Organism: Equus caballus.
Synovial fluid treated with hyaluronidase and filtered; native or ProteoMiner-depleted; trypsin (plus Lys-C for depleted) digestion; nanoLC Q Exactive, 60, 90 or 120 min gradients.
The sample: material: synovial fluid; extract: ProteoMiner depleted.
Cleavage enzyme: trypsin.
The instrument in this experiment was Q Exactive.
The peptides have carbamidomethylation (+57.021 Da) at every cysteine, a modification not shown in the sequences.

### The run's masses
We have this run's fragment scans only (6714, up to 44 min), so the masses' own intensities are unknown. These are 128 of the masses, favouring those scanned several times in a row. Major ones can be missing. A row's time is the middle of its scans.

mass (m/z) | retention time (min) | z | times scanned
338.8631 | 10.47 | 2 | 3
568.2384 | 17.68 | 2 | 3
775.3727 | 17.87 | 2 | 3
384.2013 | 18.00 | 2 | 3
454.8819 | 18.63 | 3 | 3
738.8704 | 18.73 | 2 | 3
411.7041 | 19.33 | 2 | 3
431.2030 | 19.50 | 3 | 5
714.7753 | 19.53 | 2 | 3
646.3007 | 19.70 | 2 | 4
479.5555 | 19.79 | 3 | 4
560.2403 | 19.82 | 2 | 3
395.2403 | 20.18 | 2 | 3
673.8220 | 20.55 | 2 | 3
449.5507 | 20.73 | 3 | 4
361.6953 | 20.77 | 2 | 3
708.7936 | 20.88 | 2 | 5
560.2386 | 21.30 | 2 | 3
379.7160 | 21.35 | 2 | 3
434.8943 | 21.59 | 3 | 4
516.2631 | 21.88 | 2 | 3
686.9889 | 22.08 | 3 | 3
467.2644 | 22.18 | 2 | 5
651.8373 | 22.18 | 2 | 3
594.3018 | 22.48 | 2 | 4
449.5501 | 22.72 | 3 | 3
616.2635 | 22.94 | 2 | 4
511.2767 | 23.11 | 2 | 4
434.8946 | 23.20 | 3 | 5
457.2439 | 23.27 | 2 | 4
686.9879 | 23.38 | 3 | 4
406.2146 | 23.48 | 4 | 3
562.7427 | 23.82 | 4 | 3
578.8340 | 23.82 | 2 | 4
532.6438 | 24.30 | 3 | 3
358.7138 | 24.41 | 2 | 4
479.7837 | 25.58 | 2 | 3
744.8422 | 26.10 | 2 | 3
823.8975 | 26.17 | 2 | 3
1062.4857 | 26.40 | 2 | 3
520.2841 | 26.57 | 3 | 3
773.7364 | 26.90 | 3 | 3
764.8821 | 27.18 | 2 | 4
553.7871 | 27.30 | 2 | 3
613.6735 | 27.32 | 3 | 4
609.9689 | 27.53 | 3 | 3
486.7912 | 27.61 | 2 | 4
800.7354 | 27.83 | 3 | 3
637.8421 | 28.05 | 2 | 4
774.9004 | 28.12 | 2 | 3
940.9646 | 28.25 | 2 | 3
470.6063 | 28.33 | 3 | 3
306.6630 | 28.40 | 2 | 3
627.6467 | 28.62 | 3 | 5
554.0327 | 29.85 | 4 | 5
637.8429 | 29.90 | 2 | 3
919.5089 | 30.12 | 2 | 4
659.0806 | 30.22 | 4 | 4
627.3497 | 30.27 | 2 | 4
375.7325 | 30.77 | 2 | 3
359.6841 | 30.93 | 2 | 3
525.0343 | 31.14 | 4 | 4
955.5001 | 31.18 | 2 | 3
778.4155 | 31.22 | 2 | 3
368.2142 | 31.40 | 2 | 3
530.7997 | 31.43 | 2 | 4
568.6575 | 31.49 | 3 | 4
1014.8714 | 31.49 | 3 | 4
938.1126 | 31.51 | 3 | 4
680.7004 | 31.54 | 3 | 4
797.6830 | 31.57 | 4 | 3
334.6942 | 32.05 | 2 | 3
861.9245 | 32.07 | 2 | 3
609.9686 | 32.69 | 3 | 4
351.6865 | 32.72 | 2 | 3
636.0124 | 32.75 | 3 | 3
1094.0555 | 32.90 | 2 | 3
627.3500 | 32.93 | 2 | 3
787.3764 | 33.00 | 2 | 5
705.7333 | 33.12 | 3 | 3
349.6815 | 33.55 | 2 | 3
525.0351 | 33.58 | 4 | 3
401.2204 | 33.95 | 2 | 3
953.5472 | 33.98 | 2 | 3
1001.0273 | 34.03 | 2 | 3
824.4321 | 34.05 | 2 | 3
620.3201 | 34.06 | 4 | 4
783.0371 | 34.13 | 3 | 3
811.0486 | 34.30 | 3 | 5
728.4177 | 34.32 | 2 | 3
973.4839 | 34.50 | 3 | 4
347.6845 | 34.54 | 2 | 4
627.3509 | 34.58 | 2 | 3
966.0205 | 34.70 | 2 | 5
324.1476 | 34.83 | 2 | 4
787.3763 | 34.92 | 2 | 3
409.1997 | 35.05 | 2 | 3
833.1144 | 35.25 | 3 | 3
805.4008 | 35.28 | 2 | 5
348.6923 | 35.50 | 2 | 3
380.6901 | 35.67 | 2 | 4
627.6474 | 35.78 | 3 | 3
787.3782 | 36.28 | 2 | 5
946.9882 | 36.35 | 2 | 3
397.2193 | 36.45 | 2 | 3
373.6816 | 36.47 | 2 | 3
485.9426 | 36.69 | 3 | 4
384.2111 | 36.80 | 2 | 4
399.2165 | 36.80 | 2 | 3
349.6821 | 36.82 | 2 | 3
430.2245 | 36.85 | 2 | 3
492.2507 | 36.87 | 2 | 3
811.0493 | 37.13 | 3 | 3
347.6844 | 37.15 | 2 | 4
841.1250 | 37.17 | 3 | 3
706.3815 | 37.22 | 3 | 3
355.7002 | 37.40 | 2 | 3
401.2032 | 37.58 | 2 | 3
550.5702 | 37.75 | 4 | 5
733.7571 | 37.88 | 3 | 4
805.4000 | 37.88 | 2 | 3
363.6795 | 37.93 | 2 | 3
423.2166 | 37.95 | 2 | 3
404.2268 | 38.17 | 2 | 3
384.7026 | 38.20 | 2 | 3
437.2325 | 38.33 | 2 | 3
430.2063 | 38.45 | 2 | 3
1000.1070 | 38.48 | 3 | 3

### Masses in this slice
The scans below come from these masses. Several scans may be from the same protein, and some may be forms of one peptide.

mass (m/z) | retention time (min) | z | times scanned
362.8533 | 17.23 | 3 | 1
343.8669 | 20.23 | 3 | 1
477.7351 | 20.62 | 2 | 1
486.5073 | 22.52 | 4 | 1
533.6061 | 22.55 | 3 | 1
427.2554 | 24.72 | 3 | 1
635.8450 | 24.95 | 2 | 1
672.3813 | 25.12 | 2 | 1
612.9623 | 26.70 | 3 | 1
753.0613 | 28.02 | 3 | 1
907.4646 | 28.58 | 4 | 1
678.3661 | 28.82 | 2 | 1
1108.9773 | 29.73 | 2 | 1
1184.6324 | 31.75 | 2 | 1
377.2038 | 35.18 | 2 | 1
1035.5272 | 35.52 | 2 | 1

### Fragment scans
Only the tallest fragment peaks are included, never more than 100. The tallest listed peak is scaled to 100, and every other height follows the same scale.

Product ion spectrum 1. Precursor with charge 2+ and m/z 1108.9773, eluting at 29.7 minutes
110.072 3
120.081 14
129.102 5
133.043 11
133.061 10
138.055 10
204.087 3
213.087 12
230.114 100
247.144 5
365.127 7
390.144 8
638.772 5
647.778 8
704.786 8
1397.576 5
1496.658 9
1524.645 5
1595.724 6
Matches: {"QCRDLGSFSENMVVFGCPN": "strong"}
Peak assignments: {"y1": 133.061, "y2": 230.114, "y3": 390.144, "b11(2+)": 647.778, "b13": 1524.645, "y2-17": 213.087, "b11-18(2+)": 638.772, "b12-17(2+)": 704.786, "a13": 1496.658, "int(VF)": 247.144, "int(FGC)": 365.127, "imm F": 120.081, "imm C(cam)": 133.043}

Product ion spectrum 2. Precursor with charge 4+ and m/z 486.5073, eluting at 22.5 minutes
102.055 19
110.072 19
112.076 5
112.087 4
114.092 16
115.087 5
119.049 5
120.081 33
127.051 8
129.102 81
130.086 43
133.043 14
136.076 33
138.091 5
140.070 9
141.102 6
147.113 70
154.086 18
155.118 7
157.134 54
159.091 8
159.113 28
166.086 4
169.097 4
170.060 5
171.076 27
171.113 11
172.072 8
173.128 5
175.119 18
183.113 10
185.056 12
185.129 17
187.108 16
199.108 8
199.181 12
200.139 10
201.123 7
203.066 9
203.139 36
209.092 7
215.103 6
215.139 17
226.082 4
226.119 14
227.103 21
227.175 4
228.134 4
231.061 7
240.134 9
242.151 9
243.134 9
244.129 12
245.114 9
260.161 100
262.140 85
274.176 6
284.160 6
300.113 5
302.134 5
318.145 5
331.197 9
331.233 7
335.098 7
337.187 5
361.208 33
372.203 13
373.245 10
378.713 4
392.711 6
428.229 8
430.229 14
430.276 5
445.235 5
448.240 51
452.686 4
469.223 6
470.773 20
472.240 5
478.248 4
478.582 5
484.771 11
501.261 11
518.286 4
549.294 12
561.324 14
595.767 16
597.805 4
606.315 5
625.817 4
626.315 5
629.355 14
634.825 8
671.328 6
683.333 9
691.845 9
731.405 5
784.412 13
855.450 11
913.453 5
Matches: {"ALCRKPEIENGNLSVDK": "very strong"}
Peak assignments: {"y1": 147.113, "y2": 262.140, "y3": 361.208, "y4": 448.240, "y5": 561.324, "b2": 185.129, "b4": 501.261, "b5": 629.355, "b7": 855.450, "b7(2+)": 428.229, "b8(2+)": 484.771, "b9(2+)": 549.294, "b10(2+)": 606.315, "b11(2+)": 634.825, "b12(2+)": 691.845, "y1-18": 129.102, "y1-17": 130.086, "y2-18": 244.129, "y2-17": 245.114, "y4-18": 430.229, "b10-17(2+)": 597.805, "b11-18(2+)": 625.817, "b11-17(2+)": 626.315, "b12-17(2+)": 683.333, "a2": 157.134, "int(SVD)": 302.134, "int(CRK)": 445.235, "imm E": 102.055, "imm R-17": 112.087, "imm C(cam)": 133.043}

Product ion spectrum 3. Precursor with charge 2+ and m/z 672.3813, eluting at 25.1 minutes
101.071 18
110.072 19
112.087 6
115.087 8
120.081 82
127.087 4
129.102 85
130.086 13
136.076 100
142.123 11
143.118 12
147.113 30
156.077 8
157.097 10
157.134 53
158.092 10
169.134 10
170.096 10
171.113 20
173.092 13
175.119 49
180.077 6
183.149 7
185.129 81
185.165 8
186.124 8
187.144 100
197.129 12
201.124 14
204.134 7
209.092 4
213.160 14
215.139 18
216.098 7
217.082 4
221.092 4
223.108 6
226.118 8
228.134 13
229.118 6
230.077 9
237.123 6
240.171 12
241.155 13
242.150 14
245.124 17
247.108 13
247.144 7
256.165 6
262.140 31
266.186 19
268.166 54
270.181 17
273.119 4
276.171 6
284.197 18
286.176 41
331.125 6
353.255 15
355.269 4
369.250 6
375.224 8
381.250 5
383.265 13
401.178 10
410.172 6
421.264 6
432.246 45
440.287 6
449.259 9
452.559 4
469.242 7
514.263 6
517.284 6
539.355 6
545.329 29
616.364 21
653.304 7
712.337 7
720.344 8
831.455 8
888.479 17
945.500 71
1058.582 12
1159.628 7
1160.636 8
Matches: {"LATLGGSQALGLDK": "very strong"}
Peak assignments: {"y1": 147.113, "y2": 262.140, "y3": 375.224, "y4": 432.246, "y5": 545.329, "y6": 616.364, "y8": 831.455, "y9": 888.479, "y10": 945.500, "y11": 1058.582, "y12": 1159.628, "b2": 185.129, "b3": 286.176, "y1-18": 129.102, "y1-17": 130.086, "b3-18": 268.166, "b4-18": 381.250, "a2": 157.134, "int(LGG)": 228.134, "int(ALG)": 242.150, "int(GSQ)": 273.119, "int(LGL)": 284.197, "imm Q": 101.071, "y12+i": 1160.636}

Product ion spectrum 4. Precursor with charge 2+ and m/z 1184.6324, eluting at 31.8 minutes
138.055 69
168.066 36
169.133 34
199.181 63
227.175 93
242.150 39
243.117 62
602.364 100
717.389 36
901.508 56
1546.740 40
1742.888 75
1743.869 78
Matches: {"ILLQGTPVAQMAEDAIDGERLK": "strong"}
Peak assignments: {"y5": 602.364, "y6": 717.389, "y8": 901.508, "y14": 1546.740, "y16": 1742.888, "b2": 227.175, "a2": 199.181, "int(LQ)": 242.150}

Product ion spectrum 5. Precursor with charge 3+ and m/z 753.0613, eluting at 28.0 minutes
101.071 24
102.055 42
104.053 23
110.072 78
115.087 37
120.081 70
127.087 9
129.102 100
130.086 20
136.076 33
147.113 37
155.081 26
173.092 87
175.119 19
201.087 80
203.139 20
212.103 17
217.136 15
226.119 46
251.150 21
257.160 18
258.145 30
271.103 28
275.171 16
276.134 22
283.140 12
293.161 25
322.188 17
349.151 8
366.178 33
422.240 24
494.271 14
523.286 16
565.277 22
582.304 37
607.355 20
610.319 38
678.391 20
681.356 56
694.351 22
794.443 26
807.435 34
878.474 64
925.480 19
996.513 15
Matches: {"AEATALHLAPQGTAMIASTFQK": "very strong"}
Peak assignments: {"y1": 147.113, "y2": 275.171, "y3": 422.240, "y4": 523.286, "y5": 610.319, "y6": 681.356, "y7": 794.443, "y8": 925.480, "y9": 996.513, "b2": 201.087, "b7": 694.351, "b8": 807.435, "b9": 878.474, "y1-18": 129.102, "y1-17": 130.086, "y2-18": 257.160, "y2-17": 258.145, "a2": 173.092, "int(PQ)": 226.119, "int(LH)": 251.150, "int(FQ)": 276.134, "int(PQG)": 283.140, "int(ALH)": 322.188, "imm Q": 101.071, "imm E": 102.055, "imm M": 104.053, "imm H": 110.072, "imm F": 120.081}

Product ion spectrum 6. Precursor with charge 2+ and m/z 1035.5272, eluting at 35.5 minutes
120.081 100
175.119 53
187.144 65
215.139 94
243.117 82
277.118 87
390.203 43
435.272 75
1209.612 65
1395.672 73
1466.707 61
Matches: {"TLFELAADSDVSTAVDLFR": "strong"}
Peak assignments: {"y1": 175.119, "y3": 435.272, "y11": 1209.612, "y13": 1395.672, "y14": 1466.707, "b2": 215.139, "a2": 187.144, "int(FE)": 277.118, "int(LFE)": 390.203, "imm F": 120.081}

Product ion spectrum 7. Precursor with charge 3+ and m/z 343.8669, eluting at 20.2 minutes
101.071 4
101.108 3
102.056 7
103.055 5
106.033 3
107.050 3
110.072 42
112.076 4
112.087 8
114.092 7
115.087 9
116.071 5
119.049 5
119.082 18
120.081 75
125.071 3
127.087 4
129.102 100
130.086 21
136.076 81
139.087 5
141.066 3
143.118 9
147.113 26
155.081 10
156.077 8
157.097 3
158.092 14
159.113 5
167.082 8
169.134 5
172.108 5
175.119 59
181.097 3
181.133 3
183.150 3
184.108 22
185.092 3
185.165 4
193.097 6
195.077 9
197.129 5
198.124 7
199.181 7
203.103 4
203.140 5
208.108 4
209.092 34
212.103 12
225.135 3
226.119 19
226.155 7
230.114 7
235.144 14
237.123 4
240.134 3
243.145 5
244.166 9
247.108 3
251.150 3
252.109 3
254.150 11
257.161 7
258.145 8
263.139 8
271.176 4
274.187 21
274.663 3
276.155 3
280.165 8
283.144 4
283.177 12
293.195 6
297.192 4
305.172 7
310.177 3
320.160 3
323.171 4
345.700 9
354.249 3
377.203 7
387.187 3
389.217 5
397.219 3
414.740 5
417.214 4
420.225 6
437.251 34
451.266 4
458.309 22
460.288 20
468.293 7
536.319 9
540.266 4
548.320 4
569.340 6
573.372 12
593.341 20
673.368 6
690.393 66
Matches: {"PNKPGVYVR": "very strong"}
Peak assignments: {"y1": 175.119, "y2": 274.187, "y4": 536.319, "y6": 690.393, "y6(2+)": 345.700, "b2": 212.103, "b4": 437.251, "b6": 593.341, "y1-17": 158.092, "y2-17": 257.161, "y6-17": 673.368, "b2-17": 195.077, "b3-17": 323.171, "b4-17": 420.225, "a2": 184.108, "int(PGV)": 254.150, "int(KPG)": 283.177, "int(GVY)": 320.160, "int(NKPG)": 397.219, "int(PGVY)": 417.214, "imm K": 101.108, "imm R-17": 112.087, "imm Y": 136.076}

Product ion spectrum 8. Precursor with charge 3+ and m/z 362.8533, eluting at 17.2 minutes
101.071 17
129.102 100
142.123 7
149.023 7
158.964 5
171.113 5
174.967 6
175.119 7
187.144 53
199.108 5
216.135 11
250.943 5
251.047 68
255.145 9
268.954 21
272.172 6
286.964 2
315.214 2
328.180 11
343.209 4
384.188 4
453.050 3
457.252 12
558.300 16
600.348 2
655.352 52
Matches: {"(+42.01)-MPLSALCPR": "very strong"}
Peak assignments: {"y1": 175.119, "y2": 272.172, "y8(2+)": 457.252, "b3": 384.188, "b6": 655.352, "y2-17": 255.145}

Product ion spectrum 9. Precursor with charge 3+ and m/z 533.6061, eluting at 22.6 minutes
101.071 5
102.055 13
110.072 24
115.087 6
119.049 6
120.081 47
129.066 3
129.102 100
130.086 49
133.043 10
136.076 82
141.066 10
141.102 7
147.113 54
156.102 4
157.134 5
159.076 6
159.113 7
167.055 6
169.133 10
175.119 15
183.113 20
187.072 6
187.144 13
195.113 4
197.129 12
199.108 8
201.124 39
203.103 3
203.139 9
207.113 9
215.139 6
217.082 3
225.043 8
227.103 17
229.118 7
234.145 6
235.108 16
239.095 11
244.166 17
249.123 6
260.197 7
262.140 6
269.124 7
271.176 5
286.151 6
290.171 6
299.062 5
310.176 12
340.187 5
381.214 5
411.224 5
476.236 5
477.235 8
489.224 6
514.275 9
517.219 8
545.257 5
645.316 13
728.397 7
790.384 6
Matches: {"ERACKPEIAYAYK": "very strong"}
Peak assignments: {"y1": 147.113, "y2": 310.176, "y3": 381.214, "y6": 728.397, "b2": 286.151, "b4": 517.219, "b5": 645.316, "y1-18": 129.102, "y1-17": 130.086, "b2-17": 269.124, "a1": 102.055, "a4": 489.224, "int(PEI)": 340.187, "int(PEIA)": 411.224, "int(EIAY)": 477.235, "imm C(cam)": 133.043, "imm Y": 136.076}

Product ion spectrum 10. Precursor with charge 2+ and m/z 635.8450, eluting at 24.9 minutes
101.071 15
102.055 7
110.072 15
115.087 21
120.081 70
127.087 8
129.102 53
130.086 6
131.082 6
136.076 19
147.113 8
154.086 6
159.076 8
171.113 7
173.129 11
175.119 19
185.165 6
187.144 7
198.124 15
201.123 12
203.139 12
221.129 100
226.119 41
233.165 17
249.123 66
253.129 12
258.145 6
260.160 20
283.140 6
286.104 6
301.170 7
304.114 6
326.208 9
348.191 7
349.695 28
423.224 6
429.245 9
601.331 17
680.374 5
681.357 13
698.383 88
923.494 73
Matches: {"TFVPQPPSLER": "very strong"}
Peak assignments: {"y1": 175.119, "y5": 601.331, "y5(2+)": 301.170, "y6": 698.383, "y6(2+)": 349.695, "y8": 923.494, "b2": 249.123, "b3": 348.191, "y6-18": 680.374, "y6-17": 681.357, "a2": 221.129, "int(SL-28)": 173.129, "int(PQ-28)": 198.124, "int(SL)": 201.123, "int(PQ)": 226.119, "imm Q": 101.071, "imm E": 102.055, "imm F": 120.081}

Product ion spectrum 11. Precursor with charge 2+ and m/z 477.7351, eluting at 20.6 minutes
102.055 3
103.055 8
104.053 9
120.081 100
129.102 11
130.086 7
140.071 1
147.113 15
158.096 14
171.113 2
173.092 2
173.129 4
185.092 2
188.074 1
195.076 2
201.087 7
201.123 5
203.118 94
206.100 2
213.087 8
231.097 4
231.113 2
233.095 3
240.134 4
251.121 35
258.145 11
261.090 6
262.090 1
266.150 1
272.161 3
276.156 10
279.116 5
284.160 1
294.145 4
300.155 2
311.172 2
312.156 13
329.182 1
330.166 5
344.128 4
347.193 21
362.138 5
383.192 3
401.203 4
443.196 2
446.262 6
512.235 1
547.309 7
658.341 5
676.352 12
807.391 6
Matches: {"FMETVAEK": "very strong"}
Peak assignments: {"y1": 147.113, "y2": 276.156, "y3": 347.193, "y4": 446.262, "y5": 547.309, "y6": 676.352, "y7": 807.391, "b2": 279.116, "y1-18": 129.102, "y1-17": 130.086, "y2-18": 258.145, "y3-18": 329.182, "y3-17": 330.166, "y6-18": 658.341, "a2": 251.121, "int(VA)": 171.113, "int(AE-28)": 173.092, "int(TV-28)": 173.129, "int(AE)": 201.087, "int(TV)": 201.123, "int(ET-18)": 213.087, "int(ET)": 231.097, "int(ME-28)": 233.095, "int(ME)": 261.090, "int(TVA)": 272.161, "int(VAE)": 300.155, "int(MET-18)": 344.128, "int(MET)": 362.138, "int(ETVA)": 401.203, "imm E": 102.055, "imm M": 104.053, "imm F": 120.081}

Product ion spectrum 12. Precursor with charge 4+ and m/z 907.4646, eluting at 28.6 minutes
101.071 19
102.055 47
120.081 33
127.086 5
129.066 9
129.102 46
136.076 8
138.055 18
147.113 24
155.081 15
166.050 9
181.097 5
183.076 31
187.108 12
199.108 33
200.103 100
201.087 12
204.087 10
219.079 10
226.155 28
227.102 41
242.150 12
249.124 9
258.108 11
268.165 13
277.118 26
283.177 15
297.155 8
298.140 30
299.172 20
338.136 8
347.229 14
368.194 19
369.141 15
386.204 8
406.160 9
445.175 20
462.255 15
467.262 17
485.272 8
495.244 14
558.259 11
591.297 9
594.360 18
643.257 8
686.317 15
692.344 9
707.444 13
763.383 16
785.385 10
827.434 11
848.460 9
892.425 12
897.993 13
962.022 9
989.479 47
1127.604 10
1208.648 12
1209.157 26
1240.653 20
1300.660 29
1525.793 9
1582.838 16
Matches: {"AQVSVFEEGAEPEAM(+15.99)LQVLGPKPTLPEATEDTVK": "very strong"}
Peak assignments: {"y1": 147.113, "y3": 347.229, "y4": 462.255, "y5": 591.297, "y6": 692.344, "y7": 763.383, "y8": 892.425, "y9": 989.479, "y9(2+)": 495.244, "y12": 1300.660, "y14": 1525.793, "y15": 1582.838, "y16(2+)": 848.460, "y17(2+)": 897.993, "y18(2+)": 962.022, "y21(2+)": 1127.604, "y23(2+)": 1240.653, "y23(3+)": 827.434, "b2": 200.103, "b3": 299.172, "b4": 386.204, "b5": 485.272, "y1-18": 129.102, "y23-64(2+)": 1208.648, "b2-17": 183.076, "b4-18": 368.194, "b5-18": 467.262, "int(GP-28)": 127.086, "int(GA)": 129.066, "int(GP)": 155.081, "int(PT-18)": 181.097, "int(VS)": 187.108, "int(PT)": 199.108, "int(AE)": 201.087, "int(AM(+15.99))": 219.079, "int(PK)": 226.155, "int(EP)": 227.102, "int(LQ)": 242.150, "int(FE-28)": 249.124, "int(EGA)": 258.108, "int(LGP)": 268.165, "int(FE)": 277.118, "int(GPK)": 283.177, "int(AEP)": 298.140, "int(FEE)": 406.160, "int(PEAM(+15.99))": 445.175, "int(PEAM(+15.99)L)": 558.259, "int(PEATED)": 643.257, "int(PEAM(+15.99)LQ)": 686.317, "imm Q": 101.071, "imm E": 102.055, "imm F": 120.081, "y23-64(2+)+i": 1209.157}

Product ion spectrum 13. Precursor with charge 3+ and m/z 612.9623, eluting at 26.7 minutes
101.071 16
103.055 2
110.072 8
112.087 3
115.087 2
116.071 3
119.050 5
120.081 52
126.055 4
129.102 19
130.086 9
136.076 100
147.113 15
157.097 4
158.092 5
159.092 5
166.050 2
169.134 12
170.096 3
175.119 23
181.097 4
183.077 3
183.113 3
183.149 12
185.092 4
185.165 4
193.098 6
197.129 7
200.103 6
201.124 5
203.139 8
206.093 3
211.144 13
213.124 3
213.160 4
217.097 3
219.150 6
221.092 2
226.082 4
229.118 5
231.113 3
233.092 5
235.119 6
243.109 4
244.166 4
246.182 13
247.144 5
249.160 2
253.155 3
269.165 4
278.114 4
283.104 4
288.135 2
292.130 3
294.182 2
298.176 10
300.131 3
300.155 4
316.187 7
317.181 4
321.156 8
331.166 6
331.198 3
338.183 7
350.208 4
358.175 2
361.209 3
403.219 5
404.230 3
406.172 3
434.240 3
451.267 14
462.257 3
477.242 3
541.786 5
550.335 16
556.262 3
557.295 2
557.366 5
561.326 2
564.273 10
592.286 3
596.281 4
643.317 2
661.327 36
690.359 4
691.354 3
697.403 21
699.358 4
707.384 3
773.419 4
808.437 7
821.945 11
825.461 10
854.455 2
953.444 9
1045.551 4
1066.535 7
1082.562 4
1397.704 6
Matches: {"YNQGNQSGYQFVLYR": "very strong"}
Peak assignments: {"y1": 175.119, "y2": 338.183, "y3": 451.267, "y4": 550.335, "y5": 697.403, "y6": 825.461, "y8": 1045.551, "b2": 278.114, "b3": 406.172, "y1-17": 158.092, "y2-17": 321.156, "y3-17": 434.240, "y6-17": 808.437, "int(NQG)": 300.131, "imm Q": 101.071, "imm R-17": 112.087, "imm F": 120.081, "imm Y": 136.076}
Probable second peptide in the scan: VPPPRDLQFVEVTDVK (3+, m/z 613.67): y1 147.113, b2 197.129, y2 246.182, b3 294.182, y3 361.209, y4 462.257, y5 561.326

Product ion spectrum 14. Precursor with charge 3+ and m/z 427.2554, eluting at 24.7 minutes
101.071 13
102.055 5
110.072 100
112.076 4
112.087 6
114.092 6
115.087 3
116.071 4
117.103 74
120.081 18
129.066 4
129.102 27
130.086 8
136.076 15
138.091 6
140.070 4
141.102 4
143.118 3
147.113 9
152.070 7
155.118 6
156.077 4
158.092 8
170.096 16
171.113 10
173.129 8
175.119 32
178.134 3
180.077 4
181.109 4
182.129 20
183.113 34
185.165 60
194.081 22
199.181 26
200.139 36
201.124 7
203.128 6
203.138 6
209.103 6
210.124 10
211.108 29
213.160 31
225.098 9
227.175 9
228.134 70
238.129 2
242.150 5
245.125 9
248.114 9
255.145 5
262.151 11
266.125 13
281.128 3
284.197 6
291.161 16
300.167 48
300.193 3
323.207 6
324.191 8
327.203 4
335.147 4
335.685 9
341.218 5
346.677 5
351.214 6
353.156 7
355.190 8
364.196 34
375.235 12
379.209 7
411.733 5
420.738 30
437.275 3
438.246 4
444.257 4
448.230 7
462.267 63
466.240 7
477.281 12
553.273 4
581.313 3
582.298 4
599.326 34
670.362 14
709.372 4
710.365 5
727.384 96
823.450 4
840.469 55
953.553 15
Matches: {"VQVLLGAHSLSR": "very strong"}
Peak assignments: {"y1": 175.119, "y2": 262.151, "y3": 375.235, "y4": 462.267, "y5": 599.326, "y5(2+)": 300.167, "y6": 670.362, "y6(2+)": 335.685, "y7": 727.384, "y7(2+)": 364.196, "y8": 840.469, "y8(2+)": 420.738, "y9": 953.553, "y9(2+)": 477.281, "b2": 228.134, "b3": 327.203, "y1-17": 158.092, "y2-17": 245.125, "y4-18": 444.257, "y5-18": 581.313, "y5-17": 582.298, "y5-18(2+)": 291.161, "y7-18": 709.372, "y7-17": 710.365, "y7-18(2+)": 355.190, "y8-17": 823.450, "y8-18(2+)": 411.733, "b2-18": 210.124, "b2-17": 211.108, "a2": 200.139, "int(GA)": 129.066, "int(LG-28)": 143.118, "int(LG)": 171.113, "int(SL-28)": 173.129, "int(AH-28)": 181.109, "int(SL-18)": 183.113, "int(VL-28)": 185.165, "int(LL-28)": 199.181, "int(SL)": 201.124, "int(AH)": 209.103, "int(VL)": 213.160, "int(HS)": 225.098, "int(LL)": 227.175, "int(LGA)": 242.150, "int(GAH)": 266.125, "int(LLG)": 284.197, "int(QVL)": 341.218, "int(GAHS)": 353.156, "int(LGAH)": 379.209, "imm Q": 101.071, "imm H": 110.072, "imm R-17": 112.087}

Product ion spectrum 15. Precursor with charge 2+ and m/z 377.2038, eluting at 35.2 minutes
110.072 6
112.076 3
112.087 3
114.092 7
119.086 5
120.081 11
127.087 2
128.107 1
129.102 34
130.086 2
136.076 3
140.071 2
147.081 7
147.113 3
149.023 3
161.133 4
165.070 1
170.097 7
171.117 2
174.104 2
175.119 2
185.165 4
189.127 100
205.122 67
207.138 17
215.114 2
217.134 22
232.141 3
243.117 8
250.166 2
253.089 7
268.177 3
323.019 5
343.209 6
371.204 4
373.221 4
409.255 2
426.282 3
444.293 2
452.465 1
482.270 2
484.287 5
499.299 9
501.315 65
Matches: {"DHGLVGR": "weak", "DHGVLGR": "weak"}
Peak assignments under the best match: {"y1": 175.119, "y2": 232.141, "y4": 444.293, "y5": 501.315, "y2-17": 215.114, "y4-18": 426.282, "y5-17": 484.287, "imm H": 110.072, "imm R-17": 112.087}

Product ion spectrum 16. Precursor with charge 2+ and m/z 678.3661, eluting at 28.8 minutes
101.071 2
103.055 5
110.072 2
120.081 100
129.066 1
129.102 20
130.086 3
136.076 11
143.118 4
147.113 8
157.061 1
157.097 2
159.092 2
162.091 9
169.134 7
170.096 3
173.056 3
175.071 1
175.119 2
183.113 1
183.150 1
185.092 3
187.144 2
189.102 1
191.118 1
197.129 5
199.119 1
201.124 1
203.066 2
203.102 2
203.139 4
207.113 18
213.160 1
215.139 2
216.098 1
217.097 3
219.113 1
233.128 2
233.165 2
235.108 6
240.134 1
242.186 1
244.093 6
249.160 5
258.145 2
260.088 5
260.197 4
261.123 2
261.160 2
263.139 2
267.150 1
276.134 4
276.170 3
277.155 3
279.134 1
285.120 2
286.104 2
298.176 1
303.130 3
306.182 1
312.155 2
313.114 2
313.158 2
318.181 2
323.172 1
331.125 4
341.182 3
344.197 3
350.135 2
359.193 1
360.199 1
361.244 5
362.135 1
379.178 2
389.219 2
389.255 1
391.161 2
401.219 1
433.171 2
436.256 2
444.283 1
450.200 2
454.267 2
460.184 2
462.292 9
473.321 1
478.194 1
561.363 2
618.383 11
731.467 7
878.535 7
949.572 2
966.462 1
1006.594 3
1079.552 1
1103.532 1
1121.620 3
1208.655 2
Matches: {"FSDGAFLGVTTLK": "very strong"}
Peak assignments: {"y1": 147.113, "y2": 260.197, "y3": 361.244, "y4": 462.292, "y5": 561.363, "y6": 618.383, "y7": 731.467, "y8": 878.535, "y9": 949.572, "y10": 1006.594, "y11": 1121.620, "y12": 1208.655, "b2": 235.108, "b3": 350.135, "b5": 478.194, "y1-18": 129.102, "y1-17": 130.086, "y2-18": 242.186, "y4-18": 444.283, "b2-18": 217.097, "b5-18": 460.184, "a2": 207.113, "a5": 450.200, "int(GA-28)": 101.071, "int(GA)": 129.066, "int(GV)": 157.097, "int(DG)": 173.056, "int(SD-28)": 175.071, "int(VT-18)": 183.113, "int(TT-18)": 185.092, "int(TL-28)": 187.144, "int(AF-28)": 191.118, "int(TL-18)": 197.129, "int(VT)": 201.124, "int(SD)": 203.066, "int(TT)": 203.102, "int(TL)": 215.139, "int(AF)": 219.113, "int(FL-28)": 233.165, "int(GVT-18)": 240.134, "int(DGA)": 244.093, "int(GVT)": 258.145, "int(SDG)": 260.088, "int(FL)": 261.160, "int(GAF)": 276.134, "int(FLG)": 318.181, "int(SDGA)": 331.125, "int(GVTT)": 359.193, "int(GAFL)": 389.219, "int(DGAF)": 391.161, "imm F": 120.081}

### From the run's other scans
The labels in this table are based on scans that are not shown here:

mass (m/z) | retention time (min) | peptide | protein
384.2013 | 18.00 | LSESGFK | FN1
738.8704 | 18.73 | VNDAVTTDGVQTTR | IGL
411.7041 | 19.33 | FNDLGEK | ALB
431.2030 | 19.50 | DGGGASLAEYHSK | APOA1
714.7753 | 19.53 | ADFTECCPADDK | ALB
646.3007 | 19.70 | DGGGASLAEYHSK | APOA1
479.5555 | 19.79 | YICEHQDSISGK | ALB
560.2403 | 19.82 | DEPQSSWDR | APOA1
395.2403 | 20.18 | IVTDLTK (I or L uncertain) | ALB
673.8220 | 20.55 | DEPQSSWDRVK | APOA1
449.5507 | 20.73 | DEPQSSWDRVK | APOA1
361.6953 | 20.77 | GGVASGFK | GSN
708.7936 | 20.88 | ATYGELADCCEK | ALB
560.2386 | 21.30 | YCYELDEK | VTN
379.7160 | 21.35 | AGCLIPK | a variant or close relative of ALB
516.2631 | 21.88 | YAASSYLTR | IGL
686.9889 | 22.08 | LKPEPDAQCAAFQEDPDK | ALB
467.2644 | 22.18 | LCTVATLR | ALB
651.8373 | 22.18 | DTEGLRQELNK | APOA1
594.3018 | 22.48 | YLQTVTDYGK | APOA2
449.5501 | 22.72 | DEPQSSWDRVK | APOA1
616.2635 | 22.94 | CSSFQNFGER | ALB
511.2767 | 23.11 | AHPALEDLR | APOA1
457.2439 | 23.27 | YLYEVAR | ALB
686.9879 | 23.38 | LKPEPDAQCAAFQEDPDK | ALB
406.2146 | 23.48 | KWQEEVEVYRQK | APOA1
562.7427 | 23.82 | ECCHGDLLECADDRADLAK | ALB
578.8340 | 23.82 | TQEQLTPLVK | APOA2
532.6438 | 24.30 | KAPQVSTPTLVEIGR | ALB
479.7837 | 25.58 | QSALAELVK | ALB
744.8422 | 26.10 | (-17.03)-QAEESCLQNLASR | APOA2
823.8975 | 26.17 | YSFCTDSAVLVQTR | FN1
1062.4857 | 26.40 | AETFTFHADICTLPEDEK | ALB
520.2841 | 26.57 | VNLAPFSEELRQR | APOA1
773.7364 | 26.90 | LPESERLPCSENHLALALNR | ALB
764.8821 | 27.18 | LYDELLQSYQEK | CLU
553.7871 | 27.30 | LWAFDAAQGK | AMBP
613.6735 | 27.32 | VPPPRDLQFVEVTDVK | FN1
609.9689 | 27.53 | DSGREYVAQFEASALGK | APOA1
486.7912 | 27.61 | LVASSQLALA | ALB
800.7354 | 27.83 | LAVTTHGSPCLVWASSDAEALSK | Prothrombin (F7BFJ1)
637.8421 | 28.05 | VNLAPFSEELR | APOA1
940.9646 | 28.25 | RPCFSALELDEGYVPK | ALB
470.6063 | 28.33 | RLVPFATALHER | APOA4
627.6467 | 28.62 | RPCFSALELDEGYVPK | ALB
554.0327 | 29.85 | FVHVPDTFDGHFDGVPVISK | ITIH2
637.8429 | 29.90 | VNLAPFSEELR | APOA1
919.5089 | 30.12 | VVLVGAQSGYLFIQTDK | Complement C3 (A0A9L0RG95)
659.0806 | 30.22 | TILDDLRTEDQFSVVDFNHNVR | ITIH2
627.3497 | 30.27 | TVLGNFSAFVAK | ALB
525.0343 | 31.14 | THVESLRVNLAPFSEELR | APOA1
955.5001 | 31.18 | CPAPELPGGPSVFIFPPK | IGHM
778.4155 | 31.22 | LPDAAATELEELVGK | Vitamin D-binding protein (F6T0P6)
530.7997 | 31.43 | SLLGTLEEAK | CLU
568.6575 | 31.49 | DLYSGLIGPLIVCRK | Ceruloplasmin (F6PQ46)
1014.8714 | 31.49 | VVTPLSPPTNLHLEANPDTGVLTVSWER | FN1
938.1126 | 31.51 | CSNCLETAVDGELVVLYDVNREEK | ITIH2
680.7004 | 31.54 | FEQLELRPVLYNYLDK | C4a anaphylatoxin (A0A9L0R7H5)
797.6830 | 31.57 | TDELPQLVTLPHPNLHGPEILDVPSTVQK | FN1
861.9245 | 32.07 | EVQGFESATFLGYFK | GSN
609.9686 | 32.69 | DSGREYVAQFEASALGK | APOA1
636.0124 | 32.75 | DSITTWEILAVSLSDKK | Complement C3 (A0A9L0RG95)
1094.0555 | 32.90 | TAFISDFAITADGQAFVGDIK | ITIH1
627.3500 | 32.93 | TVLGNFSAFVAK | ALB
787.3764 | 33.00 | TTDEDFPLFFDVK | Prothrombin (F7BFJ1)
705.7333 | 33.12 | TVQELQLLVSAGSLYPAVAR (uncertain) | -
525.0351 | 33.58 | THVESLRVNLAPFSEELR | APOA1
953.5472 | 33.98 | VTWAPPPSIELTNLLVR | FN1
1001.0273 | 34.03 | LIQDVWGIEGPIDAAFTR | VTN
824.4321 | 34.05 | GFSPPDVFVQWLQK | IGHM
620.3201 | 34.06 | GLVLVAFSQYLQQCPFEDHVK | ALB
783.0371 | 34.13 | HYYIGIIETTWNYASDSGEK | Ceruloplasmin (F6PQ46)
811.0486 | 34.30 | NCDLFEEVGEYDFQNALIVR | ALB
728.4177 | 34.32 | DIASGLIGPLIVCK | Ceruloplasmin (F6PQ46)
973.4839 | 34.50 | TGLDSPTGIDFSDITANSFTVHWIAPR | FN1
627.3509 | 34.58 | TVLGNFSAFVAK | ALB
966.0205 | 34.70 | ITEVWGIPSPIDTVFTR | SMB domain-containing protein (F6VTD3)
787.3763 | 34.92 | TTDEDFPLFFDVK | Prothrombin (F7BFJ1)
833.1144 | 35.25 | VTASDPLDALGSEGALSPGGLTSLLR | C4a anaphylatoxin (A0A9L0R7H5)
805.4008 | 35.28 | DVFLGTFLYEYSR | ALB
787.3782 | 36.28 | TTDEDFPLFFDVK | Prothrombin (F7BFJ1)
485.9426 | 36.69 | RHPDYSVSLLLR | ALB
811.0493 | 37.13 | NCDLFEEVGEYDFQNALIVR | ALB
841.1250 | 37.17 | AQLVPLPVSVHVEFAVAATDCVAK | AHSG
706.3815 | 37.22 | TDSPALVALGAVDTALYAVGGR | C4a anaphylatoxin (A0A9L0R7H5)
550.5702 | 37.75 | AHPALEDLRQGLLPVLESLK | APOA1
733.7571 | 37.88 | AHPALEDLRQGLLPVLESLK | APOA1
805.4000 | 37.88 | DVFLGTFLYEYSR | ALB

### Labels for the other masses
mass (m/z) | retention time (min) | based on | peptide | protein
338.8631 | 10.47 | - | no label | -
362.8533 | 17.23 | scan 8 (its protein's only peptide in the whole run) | (+42.01)-MPLSALCPR | TEX9 (rests on one peptide)
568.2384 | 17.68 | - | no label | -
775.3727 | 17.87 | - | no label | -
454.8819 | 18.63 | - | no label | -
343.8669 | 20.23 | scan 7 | PNKPGVYVR | PLG
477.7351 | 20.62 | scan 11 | FMETVAEK | CLU
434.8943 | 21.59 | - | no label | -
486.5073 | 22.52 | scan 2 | ALCRKPEIENGNLSVDK | Sushi domain-containing protein (F6YWC0)
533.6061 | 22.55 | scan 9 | ERACKPEIAYAYK | Complement C5 (A0A9L0RMF3)
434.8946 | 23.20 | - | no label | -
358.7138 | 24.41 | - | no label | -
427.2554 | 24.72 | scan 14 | VQVLLGAHSLSR | Complement factor D (A0A3Q2LBP6)
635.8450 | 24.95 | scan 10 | TFVPQPPSLER | IGFALS
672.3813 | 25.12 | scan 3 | LATLGGSQALGLDK | GDA
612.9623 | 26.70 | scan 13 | YNQGNQSGYQFVLYR | KNG1
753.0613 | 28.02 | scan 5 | AEATALHLAPQGTAMIASTFQK | C8G
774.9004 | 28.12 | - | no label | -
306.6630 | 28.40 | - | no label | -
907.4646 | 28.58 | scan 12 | AQVSVFEEGAEPEAM(+15.99)LQVLGPKPTLPEATEDTVK | GSN
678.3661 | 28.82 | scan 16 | FSDGAFLGVTTLK | CHAD
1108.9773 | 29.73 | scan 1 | QCRDLGSFSENMVVFGCPN | a variant or close relative of Complement C3 (A0A9L0RG95)
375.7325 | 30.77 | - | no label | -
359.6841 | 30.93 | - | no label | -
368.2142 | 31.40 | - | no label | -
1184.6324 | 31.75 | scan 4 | ILLQGTPVAQMAEDAIDGERLK | Complement C3 (A0A9L0RG95)
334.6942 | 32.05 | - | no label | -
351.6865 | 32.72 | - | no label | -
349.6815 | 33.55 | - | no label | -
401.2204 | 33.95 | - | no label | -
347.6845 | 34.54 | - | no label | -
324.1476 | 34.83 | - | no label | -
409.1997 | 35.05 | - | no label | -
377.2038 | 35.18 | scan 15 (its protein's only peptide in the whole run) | DHGLVGR (uncertain) | IRF2BP1, if the peptide is right (rests on one peptide)
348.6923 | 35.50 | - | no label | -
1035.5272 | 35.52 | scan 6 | TLFELAADSDVSTAVDLFR | TGFBI
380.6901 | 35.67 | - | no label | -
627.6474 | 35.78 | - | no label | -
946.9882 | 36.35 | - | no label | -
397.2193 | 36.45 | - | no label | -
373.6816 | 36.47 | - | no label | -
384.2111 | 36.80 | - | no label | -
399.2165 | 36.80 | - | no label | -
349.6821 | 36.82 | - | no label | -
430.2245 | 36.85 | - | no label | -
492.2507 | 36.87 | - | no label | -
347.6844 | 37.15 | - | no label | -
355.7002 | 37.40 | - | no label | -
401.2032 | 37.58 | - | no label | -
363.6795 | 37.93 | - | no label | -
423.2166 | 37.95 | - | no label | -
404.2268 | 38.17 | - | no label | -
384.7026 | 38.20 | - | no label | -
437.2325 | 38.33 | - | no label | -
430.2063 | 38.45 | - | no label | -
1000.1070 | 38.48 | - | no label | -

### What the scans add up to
- Scans 1 and 4: 2 peptides of Complement C3 (C3, A0A9L0RG95) or of its close relatives.